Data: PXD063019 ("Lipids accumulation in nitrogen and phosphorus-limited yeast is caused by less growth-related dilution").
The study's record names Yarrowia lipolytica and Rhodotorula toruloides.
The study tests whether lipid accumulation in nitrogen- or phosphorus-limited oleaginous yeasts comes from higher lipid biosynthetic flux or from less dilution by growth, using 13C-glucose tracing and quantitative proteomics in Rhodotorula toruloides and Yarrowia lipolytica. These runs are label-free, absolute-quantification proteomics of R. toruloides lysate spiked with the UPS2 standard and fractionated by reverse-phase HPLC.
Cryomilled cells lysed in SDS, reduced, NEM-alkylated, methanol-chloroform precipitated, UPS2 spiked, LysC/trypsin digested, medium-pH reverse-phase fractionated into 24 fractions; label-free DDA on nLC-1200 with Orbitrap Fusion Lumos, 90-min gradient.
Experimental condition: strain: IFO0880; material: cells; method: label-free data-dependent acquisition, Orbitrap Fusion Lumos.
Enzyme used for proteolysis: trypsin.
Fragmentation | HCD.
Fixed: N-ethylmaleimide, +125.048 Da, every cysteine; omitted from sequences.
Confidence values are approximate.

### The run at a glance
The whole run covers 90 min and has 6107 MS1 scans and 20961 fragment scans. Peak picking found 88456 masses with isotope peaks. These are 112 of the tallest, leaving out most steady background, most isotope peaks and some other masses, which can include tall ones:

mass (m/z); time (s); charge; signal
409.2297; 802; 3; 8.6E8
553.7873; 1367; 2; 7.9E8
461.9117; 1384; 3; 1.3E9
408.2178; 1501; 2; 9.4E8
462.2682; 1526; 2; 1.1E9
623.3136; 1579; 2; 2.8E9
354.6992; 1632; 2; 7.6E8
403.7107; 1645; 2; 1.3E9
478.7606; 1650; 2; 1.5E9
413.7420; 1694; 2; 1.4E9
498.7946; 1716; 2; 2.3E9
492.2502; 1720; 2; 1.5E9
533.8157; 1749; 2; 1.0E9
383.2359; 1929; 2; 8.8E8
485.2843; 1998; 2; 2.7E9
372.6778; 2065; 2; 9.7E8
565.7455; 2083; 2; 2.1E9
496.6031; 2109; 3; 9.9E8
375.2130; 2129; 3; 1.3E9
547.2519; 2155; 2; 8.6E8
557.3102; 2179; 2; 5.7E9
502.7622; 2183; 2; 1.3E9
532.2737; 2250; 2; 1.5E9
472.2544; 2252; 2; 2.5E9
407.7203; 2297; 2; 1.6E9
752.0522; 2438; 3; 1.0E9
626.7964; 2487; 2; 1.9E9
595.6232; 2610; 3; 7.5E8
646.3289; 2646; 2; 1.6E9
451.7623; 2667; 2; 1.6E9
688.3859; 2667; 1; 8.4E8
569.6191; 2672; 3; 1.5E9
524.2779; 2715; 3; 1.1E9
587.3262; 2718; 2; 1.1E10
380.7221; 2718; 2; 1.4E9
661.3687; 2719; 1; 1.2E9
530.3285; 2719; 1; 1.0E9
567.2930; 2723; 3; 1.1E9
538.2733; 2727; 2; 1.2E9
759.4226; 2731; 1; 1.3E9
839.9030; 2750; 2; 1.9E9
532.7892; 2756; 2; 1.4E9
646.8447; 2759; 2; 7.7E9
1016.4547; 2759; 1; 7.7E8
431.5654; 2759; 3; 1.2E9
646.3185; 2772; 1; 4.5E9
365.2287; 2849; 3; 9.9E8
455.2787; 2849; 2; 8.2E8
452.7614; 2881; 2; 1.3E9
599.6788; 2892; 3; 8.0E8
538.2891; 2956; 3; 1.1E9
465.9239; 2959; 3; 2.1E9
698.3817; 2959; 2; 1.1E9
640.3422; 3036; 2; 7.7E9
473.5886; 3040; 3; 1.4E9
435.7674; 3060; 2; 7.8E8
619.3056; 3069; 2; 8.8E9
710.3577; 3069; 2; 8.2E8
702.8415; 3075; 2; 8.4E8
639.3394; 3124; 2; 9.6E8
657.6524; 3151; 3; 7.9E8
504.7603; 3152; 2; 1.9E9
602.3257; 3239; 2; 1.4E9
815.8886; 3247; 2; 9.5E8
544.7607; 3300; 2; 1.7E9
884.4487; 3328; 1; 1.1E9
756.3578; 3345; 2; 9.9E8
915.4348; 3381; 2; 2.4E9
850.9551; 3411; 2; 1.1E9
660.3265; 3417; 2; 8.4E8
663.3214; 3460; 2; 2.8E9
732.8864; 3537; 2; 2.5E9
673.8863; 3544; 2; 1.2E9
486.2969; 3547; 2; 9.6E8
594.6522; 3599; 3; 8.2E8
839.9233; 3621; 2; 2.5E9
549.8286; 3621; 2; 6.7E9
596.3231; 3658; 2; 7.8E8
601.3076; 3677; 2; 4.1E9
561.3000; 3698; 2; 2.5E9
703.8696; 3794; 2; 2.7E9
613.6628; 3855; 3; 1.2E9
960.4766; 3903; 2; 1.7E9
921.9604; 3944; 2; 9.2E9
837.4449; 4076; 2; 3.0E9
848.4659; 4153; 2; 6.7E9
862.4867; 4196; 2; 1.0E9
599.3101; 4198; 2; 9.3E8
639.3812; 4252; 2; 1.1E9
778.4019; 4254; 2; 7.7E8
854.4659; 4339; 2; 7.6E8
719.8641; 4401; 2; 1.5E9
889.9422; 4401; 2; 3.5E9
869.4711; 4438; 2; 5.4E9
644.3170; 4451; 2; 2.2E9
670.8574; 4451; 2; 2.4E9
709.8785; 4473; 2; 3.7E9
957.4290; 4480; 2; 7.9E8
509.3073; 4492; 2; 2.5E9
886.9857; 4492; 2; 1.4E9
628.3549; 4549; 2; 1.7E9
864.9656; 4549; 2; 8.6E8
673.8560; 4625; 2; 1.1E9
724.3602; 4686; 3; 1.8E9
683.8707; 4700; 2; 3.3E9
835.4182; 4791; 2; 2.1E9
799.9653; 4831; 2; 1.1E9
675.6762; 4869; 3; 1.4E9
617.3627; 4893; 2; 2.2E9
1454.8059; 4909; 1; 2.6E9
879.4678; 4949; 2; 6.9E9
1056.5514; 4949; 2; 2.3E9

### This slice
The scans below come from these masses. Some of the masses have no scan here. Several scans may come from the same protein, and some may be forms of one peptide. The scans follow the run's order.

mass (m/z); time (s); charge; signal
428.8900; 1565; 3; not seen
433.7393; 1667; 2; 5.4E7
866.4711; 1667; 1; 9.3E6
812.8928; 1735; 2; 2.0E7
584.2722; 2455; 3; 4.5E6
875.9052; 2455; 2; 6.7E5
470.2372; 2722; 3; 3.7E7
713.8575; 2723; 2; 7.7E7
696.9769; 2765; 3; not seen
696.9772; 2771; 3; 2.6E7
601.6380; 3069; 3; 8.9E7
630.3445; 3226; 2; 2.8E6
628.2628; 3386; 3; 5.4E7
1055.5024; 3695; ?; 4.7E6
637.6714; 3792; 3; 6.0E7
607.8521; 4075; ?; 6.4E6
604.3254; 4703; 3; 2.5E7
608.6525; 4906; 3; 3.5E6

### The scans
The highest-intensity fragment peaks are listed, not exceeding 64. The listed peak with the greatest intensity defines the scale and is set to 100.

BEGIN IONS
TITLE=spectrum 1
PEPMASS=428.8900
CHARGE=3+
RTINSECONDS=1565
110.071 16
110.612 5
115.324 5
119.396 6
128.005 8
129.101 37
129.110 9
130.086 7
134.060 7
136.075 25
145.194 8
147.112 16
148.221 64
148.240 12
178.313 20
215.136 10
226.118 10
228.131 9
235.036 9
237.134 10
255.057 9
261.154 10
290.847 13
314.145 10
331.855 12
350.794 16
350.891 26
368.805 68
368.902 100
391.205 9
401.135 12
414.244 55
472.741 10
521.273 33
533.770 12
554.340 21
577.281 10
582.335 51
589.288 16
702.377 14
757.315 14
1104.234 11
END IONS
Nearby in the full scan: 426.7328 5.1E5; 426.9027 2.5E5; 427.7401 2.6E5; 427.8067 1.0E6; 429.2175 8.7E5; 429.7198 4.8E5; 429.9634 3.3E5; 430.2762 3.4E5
Ranking: no confident match

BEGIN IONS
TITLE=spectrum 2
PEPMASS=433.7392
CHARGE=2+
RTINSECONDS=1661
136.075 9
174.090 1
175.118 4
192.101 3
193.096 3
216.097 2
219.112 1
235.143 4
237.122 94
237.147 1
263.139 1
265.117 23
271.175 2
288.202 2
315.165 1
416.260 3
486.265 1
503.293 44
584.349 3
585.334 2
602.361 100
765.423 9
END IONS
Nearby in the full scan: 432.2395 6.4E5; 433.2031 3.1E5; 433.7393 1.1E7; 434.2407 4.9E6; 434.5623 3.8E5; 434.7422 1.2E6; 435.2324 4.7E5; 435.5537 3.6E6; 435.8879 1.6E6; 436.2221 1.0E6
Ranking:
#1 TYVSQIR, 0.99
From: V-type proton ATPase subunit a (AAT19DRAFT_15309, A0A2T0A6V0)
Fragment annotation:
175.118 y(1)
288.202 y(2)
416.260 y(3)
503.293 y(4)
602.361 y(5)
765.423 y(6)
265.117 b(2)
271.175 y(2)-NH3
486.265 y(4)-NH3
584.349 y(5)-H2O
585.334 y(5)-NH3
237.122 a(2)
216.097 SQ internal
235.143 YV-CO internal
263.139 YV internal
315.165 VSQ internal
136.075 Imm-Y

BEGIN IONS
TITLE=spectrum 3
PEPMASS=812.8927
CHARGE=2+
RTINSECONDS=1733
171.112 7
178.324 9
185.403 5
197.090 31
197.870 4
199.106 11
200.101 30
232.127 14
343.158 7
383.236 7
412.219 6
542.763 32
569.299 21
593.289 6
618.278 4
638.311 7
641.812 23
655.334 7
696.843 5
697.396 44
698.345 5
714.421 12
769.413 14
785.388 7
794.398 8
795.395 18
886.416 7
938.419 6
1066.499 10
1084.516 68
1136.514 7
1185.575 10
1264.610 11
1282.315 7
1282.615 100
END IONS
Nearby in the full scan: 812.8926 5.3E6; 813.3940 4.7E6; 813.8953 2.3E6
Ranking:
#1 [+42.0106]-TAQPTPTTSDAEHVK, 0.99
From: RHTO0S15e04016g1_1 (RHTO0S_15e04016g, A0A061BEY0)
Fragment annotation:
383.236 y(3)
698.345 y(6)
886.416 y(8)
1084.516 y(10)
542.763 y(10)^2
1185.575 y(11)
593.289 y(11)^2
1282.615 y(12)
641.812 y(12)^2
343.158 b(3)
638.311 b(6)
1066.499 y(10)-H2O
1264.610 y(12)-H2O
696.843 y(13)-H2O^2
197.090 b(2)-H2O
171.112 PT-CO internal
199.106 PT internal
200.101 AQ internal

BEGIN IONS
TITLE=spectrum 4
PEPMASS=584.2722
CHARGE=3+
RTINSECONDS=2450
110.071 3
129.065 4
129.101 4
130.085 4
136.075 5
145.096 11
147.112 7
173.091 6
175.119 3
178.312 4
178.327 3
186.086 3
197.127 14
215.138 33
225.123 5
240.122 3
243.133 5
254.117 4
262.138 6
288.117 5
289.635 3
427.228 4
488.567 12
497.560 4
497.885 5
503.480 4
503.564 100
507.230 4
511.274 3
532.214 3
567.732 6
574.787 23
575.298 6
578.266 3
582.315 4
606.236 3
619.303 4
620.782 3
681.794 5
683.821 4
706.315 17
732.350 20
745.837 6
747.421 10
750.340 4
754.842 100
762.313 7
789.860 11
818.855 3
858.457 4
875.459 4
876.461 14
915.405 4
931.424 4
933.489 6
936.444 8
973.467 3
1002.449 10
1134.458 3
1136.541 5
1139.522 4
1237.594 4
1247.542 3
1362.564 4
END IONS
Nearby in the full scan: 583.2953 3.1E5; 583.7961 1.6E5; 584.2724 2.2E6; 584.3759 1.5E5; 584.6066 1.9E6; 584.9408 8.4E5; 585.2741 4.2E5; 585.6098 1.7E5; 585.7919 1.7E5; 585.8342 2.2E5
Ranking:
#1 ELPGNTHAEQCALDK, 0.99
From: RHTO0S15e04016g1_1 (RHTO0S_15e04016g, A0A061BEY0)
Fragment annotation:
147.112 y(1)
262.138 y(2)
931.424 y(7)
1002.449 y(8)
1139.522 y(9)
620.782 y(10)^2
706.315 y(12)^2
754.842 y(13)^2
503.564 y(13)^3
243.133 b(2)
129.101 y(1)-H2O
130.085 y(1)-NH3
745.837 y(13)-H2O^2
225.123 b(2)-H2O
215.138 a(2)
578.266 prec-H2O^3
507.230 PGNTH internal
110.071 Imm-H

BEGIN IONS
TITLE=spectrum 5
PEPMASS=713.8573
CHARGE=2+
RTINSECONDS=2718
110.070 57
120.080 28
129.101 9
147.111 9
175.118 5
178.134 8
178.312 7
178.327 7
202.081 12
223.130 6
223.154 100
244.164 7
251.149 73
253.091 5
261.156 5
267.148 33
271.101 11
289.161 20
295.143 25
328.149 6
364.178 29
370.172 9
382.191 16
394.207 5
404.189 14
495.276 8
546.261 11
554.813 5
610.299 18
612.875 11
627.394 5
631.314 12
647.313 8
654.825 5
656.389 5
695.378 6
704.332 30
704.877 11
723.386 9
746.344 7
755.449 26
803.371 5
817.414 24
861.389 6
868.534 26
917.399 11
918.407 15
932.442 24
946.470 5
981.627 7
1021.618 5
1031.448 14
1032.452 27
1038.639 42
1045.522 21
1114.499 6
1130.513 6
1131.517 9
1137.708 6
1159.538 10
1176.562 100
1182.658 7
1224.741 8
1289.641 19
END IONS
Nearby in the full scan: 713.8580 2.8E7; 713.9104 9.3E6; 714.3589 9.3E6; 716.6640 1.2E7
Ranking:
#1 HIMIDLGTGNNNK, 0.99
From: Spliceosomal protein DIB1 (Rt10032_c02g0675, A0A511K8H6)
Fragment annotation:
147.111 y(1)
261.156 y(2)
546.261 y(5)
647.313 y(6)
704.332 y(7)
817.414 y(8)
932.442 y(9)
1045.522 y(10)
1176.562 y(11)
1289.641 y(12)
251.149 b(2)
382.191 b(3)
495.276 b(4)
610.299 b(5)
723.386 b(6)
129.101 y(1)-H2O
1159.538 y(11)-NH3
364.178 b(3)-H2O
223.154 a(2)
110.070 Imm-H

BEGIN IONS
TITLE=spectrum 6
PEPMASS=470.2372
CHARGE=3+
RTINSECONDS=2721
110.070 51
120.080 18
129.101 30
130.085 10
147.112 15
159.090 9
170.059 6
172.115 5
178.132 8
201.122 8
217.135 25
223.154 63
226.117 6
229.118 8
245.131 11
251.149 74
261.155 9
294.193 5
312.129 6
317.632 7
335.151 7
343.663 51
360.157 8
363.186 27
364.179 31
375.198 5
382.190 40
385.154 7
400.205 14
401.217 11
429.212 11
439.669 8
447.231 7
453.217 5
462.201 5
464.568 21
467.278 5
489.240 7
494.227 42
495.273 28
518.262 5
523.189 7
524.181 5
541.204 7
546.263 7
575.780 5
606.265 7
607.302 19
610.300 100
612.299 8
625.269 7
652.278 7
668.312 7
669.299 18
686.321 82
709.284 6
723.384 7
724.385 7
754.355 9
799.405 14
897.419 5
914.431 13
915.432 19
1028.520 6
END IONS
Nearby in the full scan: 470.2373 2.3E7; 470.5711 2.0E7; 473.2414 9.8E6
Against scan 5, the neutral mass is about 18.01 Da lighter. Shared peaks include scan 5's b(2), b(3), b(4), b(5), b(6), y(1), y(2) and y(5). Moved by the same mass: scan 5's y(7) to 686.321, y(8) to 799.405, y(9) to 914.431.
Ranking:
#1 HIMIDLGT[-18.0106]GNNNK, 0.90
From: Spliceosomal protein DIB1 (Rt10032_c02g0675, A0A511K8H6)
Fragment annotation:
147.112 y(1)
261.155 y(2)
375.198 y(3)
489.240 y(4)
546.263 y(5)
686.321 y(7)
343.663 y(7)^2
799.405 y(8)
400.205 y(8)^2
914.431 y(9)
251.149 b(2)
382.190 b(3)
495.273 b(4)
610.300 b(5)
723.384 b(6)
129.101 y(1)-H2O
130.085 y(1)-NH3
668.312 y(7)-H2O
669.299 y(7)-NH3
335.151 y(7)-NH3^2
364.179 b(3)-H2O
223.154 a(2)
467.278 a(4)
201.122 ID-CO internal
217.135 IM-CO internal
229.118 ID internal
245.131 IM internal
312.129 GT[-18.0106]GN internal
360.157 MID internal
110.070 Imm-H

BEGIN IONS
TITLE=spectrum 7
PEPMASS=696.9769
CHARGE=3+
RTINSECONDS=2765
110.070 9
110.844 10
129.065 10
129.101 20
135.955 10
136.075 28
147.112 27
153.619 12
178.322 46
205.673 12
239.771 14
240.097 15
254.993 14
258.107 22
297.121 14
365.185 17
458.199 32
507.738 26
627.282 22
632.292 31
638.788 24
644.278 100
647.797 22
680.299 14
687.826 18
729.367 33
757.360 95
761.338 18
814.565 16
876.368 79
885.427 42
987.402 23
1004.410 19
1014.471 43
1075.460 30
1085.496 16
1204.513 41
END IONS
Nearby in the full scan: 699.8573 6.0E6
Ranking:
#1 RGEDWIQEAQDEGNNAEK, 0.99
From: BY PROTMAP: gi|472583336|gb|EMS20979.1| S-adenosylmethionine-dependent methyltransferase [Rhodosporidium toruloides NP11] gi|647401749|emb|CDR48104.1| RHTO0S16e01332g1_1 [Rhodosporidium toruloides] (FGENESH: predicted gene_2.270, A0A0K3C9M9)
Fragment annotation:
147.112 y(1)
632.292 y(6)
761.338 y(7)
876.368 y(8)
1004.410 y(9)
1075.460 y(10)
1204.513 y(11)
458.199 b(4)
644.278 b(5)
757.360 b(6)
885.427 b(7)
1014.471 b(8)
507.738 b(8)^2
1085.496 b(9)
129.101 y(1)-H2O
987.402 y(9)-NH3
729.367 a(6)
240.097 QE-H2O internal
258.107 QE internal

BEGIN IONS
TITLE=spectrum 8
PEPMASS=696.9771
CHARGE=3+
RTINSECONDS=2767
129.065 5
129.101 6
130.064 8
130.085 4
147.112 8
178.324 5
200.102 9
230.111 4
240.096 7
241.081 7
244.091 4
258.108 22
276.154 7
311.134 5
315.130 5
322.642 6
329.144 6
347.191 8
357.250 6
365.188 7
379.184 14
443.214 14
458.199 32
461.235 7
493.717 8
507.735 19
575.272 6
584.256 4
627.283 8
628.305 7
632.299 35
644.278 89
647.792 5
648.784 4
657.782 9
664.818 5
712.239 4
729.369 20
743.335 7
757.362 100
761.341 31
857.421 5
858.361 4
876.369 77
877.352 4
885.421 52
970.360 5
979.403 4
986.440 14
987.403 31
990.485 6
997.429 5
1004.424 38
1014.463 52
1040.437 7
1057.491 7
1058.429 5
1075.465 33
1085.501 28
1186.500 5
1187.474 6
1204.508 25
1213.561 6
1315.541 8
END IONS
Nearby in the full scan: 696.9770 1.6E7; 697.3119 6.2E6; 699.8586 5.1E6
The same precursor as scan 7 and at about the same time. The peaks in common include scan 7's b(9), y(1), y(6), y(7), y(8), y(9), y(10) and y(11).
Ranking:
#1 RGEDWIQEAQDEGNNAEK, 0.99
From: BY PROTMAP: gi|472583336|gb|EMS20979.1| S-adenosylmethionine-dependent methyltransferase [Rhodosporidium toruloides NP11] gi|647401749|emb|CDR48104.1| RHTO0S16e01332g1_1 [Rhodosporidium toruloides] (FGENESH: predicted gene_2.270, A0A0K3C9M9)
Fragment annotation:
147.112 y(1)
276.154 y(2)
347.191 y(3)
461.235 y(4)
575.272 y(5)
632.299 y(6)
761.341 y(7)
876.369 y(8)
1004.424 y(9)
1075.465 y(10)
1204.508 y(11)
458.199 b(4)
644.278 b(5)
322.642 b(5)^2
757.362 b(6)
379.184 b(6)^2
885.421 b(7)
443.214 b(7)^2
1014.463 b(8)
507.735 b(8)^2
1085.501 b(9)
1213.561 b(10)
129.101 y(1)-H2O
130.085 y(1)-NH3
743.335 y(7)-H2O
858.361 y(8)-H2O
987.403 y(9)-NH3
493.717 y(9)-H2O^2
1058.429 y(10)-NH3
1186.500 y(11)-H2O
1187.474 y(11)-NH3
1315.541 y(12)-NH3
657.782 y(12)-H2O^2
997.429 b(8)-NH3
729.369 a(6)
857.421 a(7)
200.102 AQ internal
230.111 QE-CO internal
240.096 QE-H2O internal
244.091 QD internal
258.108 QE internal
311.134 QEA-H2O internal
315.130 AQD internal
329.144 QEA internal

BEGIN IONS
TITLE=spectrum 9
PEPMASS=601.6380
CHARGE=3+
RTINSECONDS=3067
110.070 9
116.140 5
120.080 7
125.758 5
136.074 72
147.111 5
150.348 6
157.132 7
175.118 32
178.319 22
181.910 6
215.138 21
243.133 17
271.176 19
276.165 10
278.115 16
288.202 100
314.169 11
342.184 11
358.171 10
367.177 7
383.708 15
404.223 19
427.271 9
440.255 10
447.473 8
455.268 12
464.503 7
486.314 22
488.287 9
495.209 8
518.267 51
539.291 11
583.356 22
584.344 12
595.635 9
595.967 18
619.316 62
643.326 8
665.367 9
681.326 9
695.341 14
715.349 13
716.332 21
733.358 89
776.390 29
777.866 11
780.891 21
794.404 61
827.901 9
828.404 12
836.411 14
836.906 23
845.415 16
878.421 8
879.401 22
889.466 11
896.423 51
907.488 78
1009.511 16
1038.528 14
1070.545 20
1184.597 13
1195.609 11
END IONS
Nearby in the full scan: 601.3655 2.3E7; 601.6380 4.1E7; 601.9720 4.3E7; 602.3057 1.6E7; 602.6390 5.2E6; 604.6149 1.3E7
Ranking:
#1 IEDLHSVLYNTNQTR, 0.99
From: V-type proton ATPase subunit a (AAT19DRAFT_15309, A0A2T0A6V0)
Fragment annotation:
175.118 y(1)
276.165 y(2)
404.223 y(3)
518.267 y(4)
619.316 y(5)
733.358 y(6)
367.177 y(6)^2
896.423 y(7)
1009.511 y(8)
1195.609 y(10)
780.891 y(13)^2
845.415 y(14)^2
243.133 b(2)
695.341 b(6)
794.404 b(7)
907.488 b(8)
1070.545 b(9)
1184.597 b(10)
643.326 b(11)^2
715.349 y(6)-H2O
716.332 y(6)-NH3
358.171 y(6)-H2O^2
878.421 y(7)-H2O
879.401 y(7)-NH3
836.411 y(14)-H2O^2
836.906 y(14)-NH3^2
776.390 b(7)-H2O
889.466 b(8)-H2O
215.138 a(2)
595.635 prec-H2O^3
595.967 prec-NH3^3
278.115 YN internal
110.070 Imm-H
136.074 Imm-Y

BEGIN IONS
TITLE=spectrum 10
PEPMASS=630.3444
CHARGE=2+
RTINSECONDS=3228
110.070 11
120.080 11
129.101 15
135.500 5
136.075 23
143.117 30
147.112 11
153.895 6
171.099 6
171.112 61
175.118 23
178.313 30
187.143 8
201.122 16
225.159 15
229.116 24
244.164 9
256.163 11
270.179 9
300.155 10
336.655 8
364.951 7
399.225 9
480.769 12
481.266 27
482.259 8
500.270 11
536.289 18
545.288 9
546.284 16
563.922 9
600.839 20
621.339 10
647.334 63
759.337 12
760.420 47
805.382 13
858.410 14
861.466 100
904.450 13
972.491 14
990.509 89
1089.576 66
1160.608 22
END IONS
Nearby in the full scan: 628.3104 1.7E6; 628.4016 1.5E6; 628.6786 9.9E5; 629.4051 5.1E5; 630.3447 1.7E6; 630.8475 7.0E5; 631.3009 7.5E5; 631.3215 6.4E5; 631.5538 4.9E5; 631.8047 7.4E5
Ranking:
#1 VAVETITEIER, 0.99
From: BY PROTMAP: gi|472583336|gb|EMS20979.1| S-adenosylmethionine-dependent methyltransferase [Rhodosporidium toruloides NP11] gi|647401749|emb|CDR48104.1| RHTO0S16e01332g1_1 [Rhodosporidium toruloides] (FGENESH: predicted gene_2.270, A0A0K3C9M9)
Fragment annotation:
175.118 y(1)
546.284 y(4)
647.334 y(5)
760.420 y(6)
861.466 y(7)
990.509 y(8)
1089.576 y(9)
545.288 y(9)^2
1160.608 y(10)
171.112 b(2)
270.179 b(3)
399.225 b(4)
500.270 b(5)
972.491 y(8)-H2O
536.289 y(9)-H2O^2
482.259 b(5)-H2O
143.117 a(2)
621.339 prec-H2O^2
201.122 VE-CO internal
229.116 VE internal
300.155 AVE internal

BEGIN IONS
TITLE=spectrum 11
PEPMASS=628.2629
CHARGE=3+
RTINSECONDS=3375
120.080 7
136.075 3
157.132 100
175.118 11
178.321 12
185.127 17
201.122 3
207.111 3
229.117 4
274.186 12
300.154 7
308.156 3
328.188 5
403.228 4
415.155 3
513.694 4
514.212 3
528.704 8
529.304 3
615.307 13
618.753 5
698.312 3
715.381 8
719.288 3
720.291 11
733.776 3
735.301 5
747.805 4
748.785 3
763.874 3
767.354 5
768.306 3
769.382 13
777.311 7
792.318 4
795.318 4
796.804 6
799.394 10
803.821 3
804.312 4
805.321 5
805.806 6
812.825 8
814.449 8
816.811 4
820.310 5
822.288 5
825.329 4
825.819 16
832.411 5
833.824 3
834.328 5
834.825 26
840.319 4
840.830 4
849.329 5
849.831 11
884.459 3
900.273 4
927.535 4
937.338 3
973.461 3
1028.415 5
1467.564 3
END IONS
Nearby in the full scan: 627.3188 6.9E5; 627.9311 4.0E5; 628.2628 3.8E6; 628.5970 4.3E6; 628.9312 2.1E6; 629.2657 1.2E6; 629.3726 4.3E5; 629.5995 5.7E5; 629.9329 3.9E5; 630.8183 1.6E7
Ranking: unknown

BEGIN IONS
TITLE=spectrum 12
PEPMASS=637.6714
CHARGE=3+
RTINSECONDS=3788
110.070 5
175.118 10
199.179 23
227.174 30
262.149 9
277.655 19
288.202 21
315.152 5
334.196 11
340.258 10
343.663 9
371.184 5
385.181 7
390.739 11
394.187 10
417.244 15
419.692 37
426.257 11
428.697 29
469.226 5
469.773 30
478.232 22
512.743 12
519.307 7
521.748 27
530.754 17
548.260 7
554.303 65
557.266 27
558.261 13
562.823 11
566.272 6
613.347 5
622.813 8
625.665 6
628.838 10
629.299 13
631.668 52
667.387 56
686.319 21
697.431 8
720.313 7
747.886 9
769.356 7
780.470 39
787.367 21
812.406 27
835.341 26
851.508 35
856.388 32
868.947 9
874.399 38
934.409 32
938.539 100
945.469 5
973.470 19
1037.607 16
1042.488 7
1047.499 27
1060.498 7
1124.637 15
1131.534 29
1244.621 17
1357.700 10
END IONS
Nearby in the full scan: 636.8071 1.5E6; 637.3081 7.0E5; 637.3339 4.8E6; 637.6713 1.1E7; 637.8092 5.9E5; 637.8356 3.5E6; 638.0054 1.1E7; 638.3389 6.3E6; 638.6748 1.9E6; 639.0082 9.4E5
Ranking:
#1 RASENAGTSVSALLHELR, 0.99
From: V-type proton ATPase subunit a (AAT19DRAFT_15309, A0A2T0A6V0)
Fragment annotation:
175.118 y(1)
288.202 y(2)
417.244 y(3)
554.303 y(4)
277.655 y(4)^2
667.387 y(5)
334.196 y(5)^2
780.470 y(6)
390.739 y(6)^2
851.508 y(7)
426.257 y(7)^2
938.539 y(8)
469.773 y(8)^2
1037.607 y(9)
519.307 y(9)^2
1124.637 y(10)
562.823 y(10)^2
613.347 y(11)^2
558.261 b(5)
629.299 b(6)
315.152 b(6)^2
686.319 b(7)
343.663 b(7)^2
787.367 b(8)
394.187 b(8)^2
874.399 b(9)
973.470 b(10)
1060.498 b(11)
530.754 b(11)^2
1131.534 b(12)
566.272 b(12)^2
1244.621 b(13)
622.813 b(13)^2
1357.700 b(14)
747.886 b(15)^2
812.406 b(16)^2
868.947 b(17)^2
769.356 b(8)-H2O
385.181 b(8)-H2O^2
856.388 b(9)-H2O
428.697 b(9)-H2O^2
478.232 b(10)-H2O^2
1042.488 b(11)-H2O
521.748 b(11)-H2O^2
557.266 b(12)-H2O^2
945.469 a(10)
631.668 prec-H2O^3
110.070 Imm-H
Apparently also in the isolation window: ILIVDEVDDSR [z=2] - b(2) 227.174, y(2) 262.149, b(3) 340.258, y(6) 720.313, y(7) 835.341, y(8) 934.409, y(9) 1047.499

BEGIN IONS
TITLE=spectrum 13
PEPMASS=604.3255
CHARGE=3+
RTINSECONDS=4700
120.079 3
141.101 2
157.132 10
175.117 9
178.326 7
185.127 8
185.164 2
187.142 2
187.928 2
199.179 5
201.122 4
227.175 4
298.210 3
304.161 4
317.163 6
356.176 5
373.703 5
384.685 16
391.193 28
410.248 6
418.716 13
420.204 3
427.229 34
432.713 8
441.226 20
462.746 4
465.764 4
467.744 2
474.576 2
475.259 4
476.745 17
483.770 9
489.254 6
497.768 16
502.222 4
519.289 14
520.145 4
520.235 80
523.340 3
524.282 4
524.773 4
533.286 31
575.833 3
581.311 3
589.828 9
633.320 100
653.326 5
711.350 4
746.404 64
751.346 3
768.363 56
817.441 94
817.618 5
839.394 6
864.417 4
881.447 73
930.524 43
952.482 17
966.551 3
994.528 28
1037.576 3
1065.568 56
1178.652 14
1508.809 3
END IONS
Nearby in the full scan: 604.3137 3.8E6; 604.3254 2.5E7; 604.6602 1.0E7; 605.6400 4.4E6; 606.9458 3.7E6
Ranking:
#1 GPVRENDILALLESER, 0.99
From: RHTO0S08e05512g1_1 (AAT19DRAFT_14295, A0A061B1H8)
Fragment annotation:
175.117 y(1)
304.161 y(2)
391.193 y(3)
520.235 y(4)
633.320 y(5)
317.163 y(5)^2
746.404 y(6)
373.703 y(6)^2
817.441 y(7)
930.524 y(8)
465.764 y(8)^2
410.248 b(4)
768.363 b(7)
384.685 b(7)^2
881.447 b(8)
441.226 b(8)^2
994.528 b(9)
497.768 b(9)^2
1065.568 b(10)
533.286 b(10)^2
1178.652 b(11)
589.828 b(11)^2
502.222 y(4)-H2O
864.417 b(8)-NH3
432.713 b(8)-NH3^2
489.254 b(9)-NH3^2
524.282 b(10)-H2O^2
524.773 b(10)-NH3^2
581.311 b(11)-NH3^2
1037.576 a(10)
157.132 LA-CO internal
185.127 LA internal
199.179 IL-CO internal
227.175 IL internal
298.210 ILA internal

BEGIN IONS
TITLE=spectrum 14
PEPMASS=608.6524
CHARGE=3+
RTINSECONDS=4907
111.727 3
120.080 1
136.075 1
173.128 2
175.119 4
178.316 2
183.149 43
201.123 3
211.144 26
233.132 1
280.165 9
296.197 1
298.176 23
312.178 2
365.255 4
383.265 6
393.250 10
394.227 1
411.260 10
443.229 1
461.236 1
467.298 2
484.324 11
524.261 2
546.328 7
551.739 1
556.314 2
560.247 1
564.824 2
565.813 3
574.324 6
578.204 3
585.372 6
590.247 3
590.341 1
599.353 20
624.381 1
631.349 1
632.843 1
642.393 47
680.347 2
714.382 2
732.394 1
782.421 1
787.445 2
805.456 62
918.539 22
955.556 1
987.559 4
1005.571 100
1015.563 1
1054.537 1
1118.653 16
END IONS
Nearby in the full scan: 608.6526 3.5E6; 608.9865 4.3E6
Ranking:
#1 M[+15.9949]IALDPIGFGLGVPDHR, 0.90
From: BY PROTMAP: gi|472583336|gb|EMS20979.1| S-adenosylmethionine-dependent methyltransferase [Rhodosporidium toruloides NP11] gi|647401749|emb|CDR48104.1| RHTO0S16e01332g1_1 [Rhodosporidium toruloides] (FGENESH: predicted gene_2.270, A0A0K3C9M9)
Fragment annotation:
175.119 y(1)
312.178 y(2)
524.261 y(4)
680.347 y(6)
1054.537 y(10)
632.843 y(12)^2
782.421 y(15)^2
233.132 a(2)
120.080 Imm-F

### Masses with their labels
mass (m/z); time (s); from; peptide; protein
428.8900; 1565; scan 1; unknown; -
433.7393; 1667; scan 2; TYVSQIR; V-type proton ATPase subunit a (A0A2T0A6V0)
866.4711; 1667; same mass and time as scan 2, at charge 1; TYVSQIR; V-type proton ATPase subunit a (A0A2T0A6V0)
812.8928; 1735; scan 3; [+42.0106]-TAQPTPTTSDAEHVK; RHTO0S15e04016g1_1 (A0A061BEY0)
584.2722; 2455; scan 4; ELPGNTHAEQCALDK; RHTO0S15e04016g1_1 (A0A061BEY0)
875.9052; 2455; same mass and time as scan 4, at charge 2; ELPGNTHAEQCALDK; RHTO0S15e04016g1_1 (A0A061BEY0)
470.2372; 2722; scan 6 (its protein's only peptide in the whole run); HIMIDLGT[-18.0106]GNNNK; Spliceosomal protein DIB1 (A0A511K8H6) (rests on one peptide)
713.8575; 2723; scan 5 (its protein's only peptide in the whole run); HIMIDLGTGNNNK; Spliceosomal protein DIB1 (A0A511K8H6) (rests on one peptide)
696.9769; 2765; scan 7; RGEDWIQEAQDEGNNAEK; BY PROTMAP: gi|472583336|gb|EMS20979.1| S-adenosylmethionine-dependent methyltransferase [Rhodosporidium toruloides NP11] gi|647401749|emb|CDR48104.1| RHTO0S16e01332g1_1 [Rhodosporidium toruloides] (A0A0K3C9M9)
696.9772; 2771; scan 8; RGEDWIQEAQDEGNNAEK; BY PROTMAP: gi|472583336|gb|EMS20979.1| S-adenosylmethionine-dependent methyltransferase [Rhodosporidium toruloides NP11] gi|647401749|emb|CDR48104.1| RHTO0S16e01332g1_1 [Rhodosporidium toruloides] (A0A0K3C9M9)
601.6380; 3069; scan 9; IEDLHSVLYNTNQTR; V-type proton ATPase subunit a (A0A2T0A6V0)
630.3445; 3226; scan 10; VAVETITEIER; BY PROTMAP: gi|472583336|gb|EMS20979.1| S-adenosylmethionine-dependent methyltransferase [Rhodosporidium toruloides NP11] gi|647401749|emb|CDR48104.1| RHTO0S16e01332g1_1 [Rhodosporidium toruloides] (A0A0K3C9M9)
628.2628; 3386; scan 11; unknown; -
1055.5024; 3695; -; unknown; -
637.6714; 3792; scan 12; RASENAGTSVSALLHELR; V-type proton ATPase subunit a (A0A2T0A6V0)
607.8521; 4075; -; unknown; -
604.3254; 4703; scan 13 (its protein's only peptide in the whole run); GPVRENDILALLESER; RHTO0S08e05512g1_1 (A0A061B1H8) (rests on one peptide)
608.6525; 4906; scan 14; M[+15.9949]IALDPIGFGLGVPDHR; BY PROTMAP: gi|472583336|gb|EMS20979.1| S-adenosylmethionine-dependent methyltransferase [Rhodosporidium toruloides NP11] gi|647401749|emb|CDR48104.1| RHTO0S16e01332g1_1 [Rhodosporidium toruloides] (A0A0K3C9M9)

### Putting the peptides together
- Scans 2, 9 and 12: 3 peptides of V-type proton ATPase subunit a (AAT19DRAFT_15309, A0A2T0A6V0). These scans cover residues 58-64, 309-323 and 383-400 of its 868 residues.
- Scans 3 and 4: 2 peptides of RHTO0S15e04016g1_1 (RHTO0S_15e04016g, A0A061BEY0). These scans cover residues 2-16 and 62-76 of its 185 residues.
- Scans 7, 8, 10 and 14: 3 peptides of BY PROTMAP: gi|472583336|gb|EMS20979.1| S-adenosylmethionine-dependent methyltransferase [Rhodosporidium toruloides NP11] gi|647401749|emb|CDR48104.1| RHTO0S16e01332g1_1 [Rhodosporidium toruloides] (FGENESH: predicted gene_2.270, A0A0K3C9M9). These scans cover residues 96-113, 190-206 and 462-472 of its 492 residues.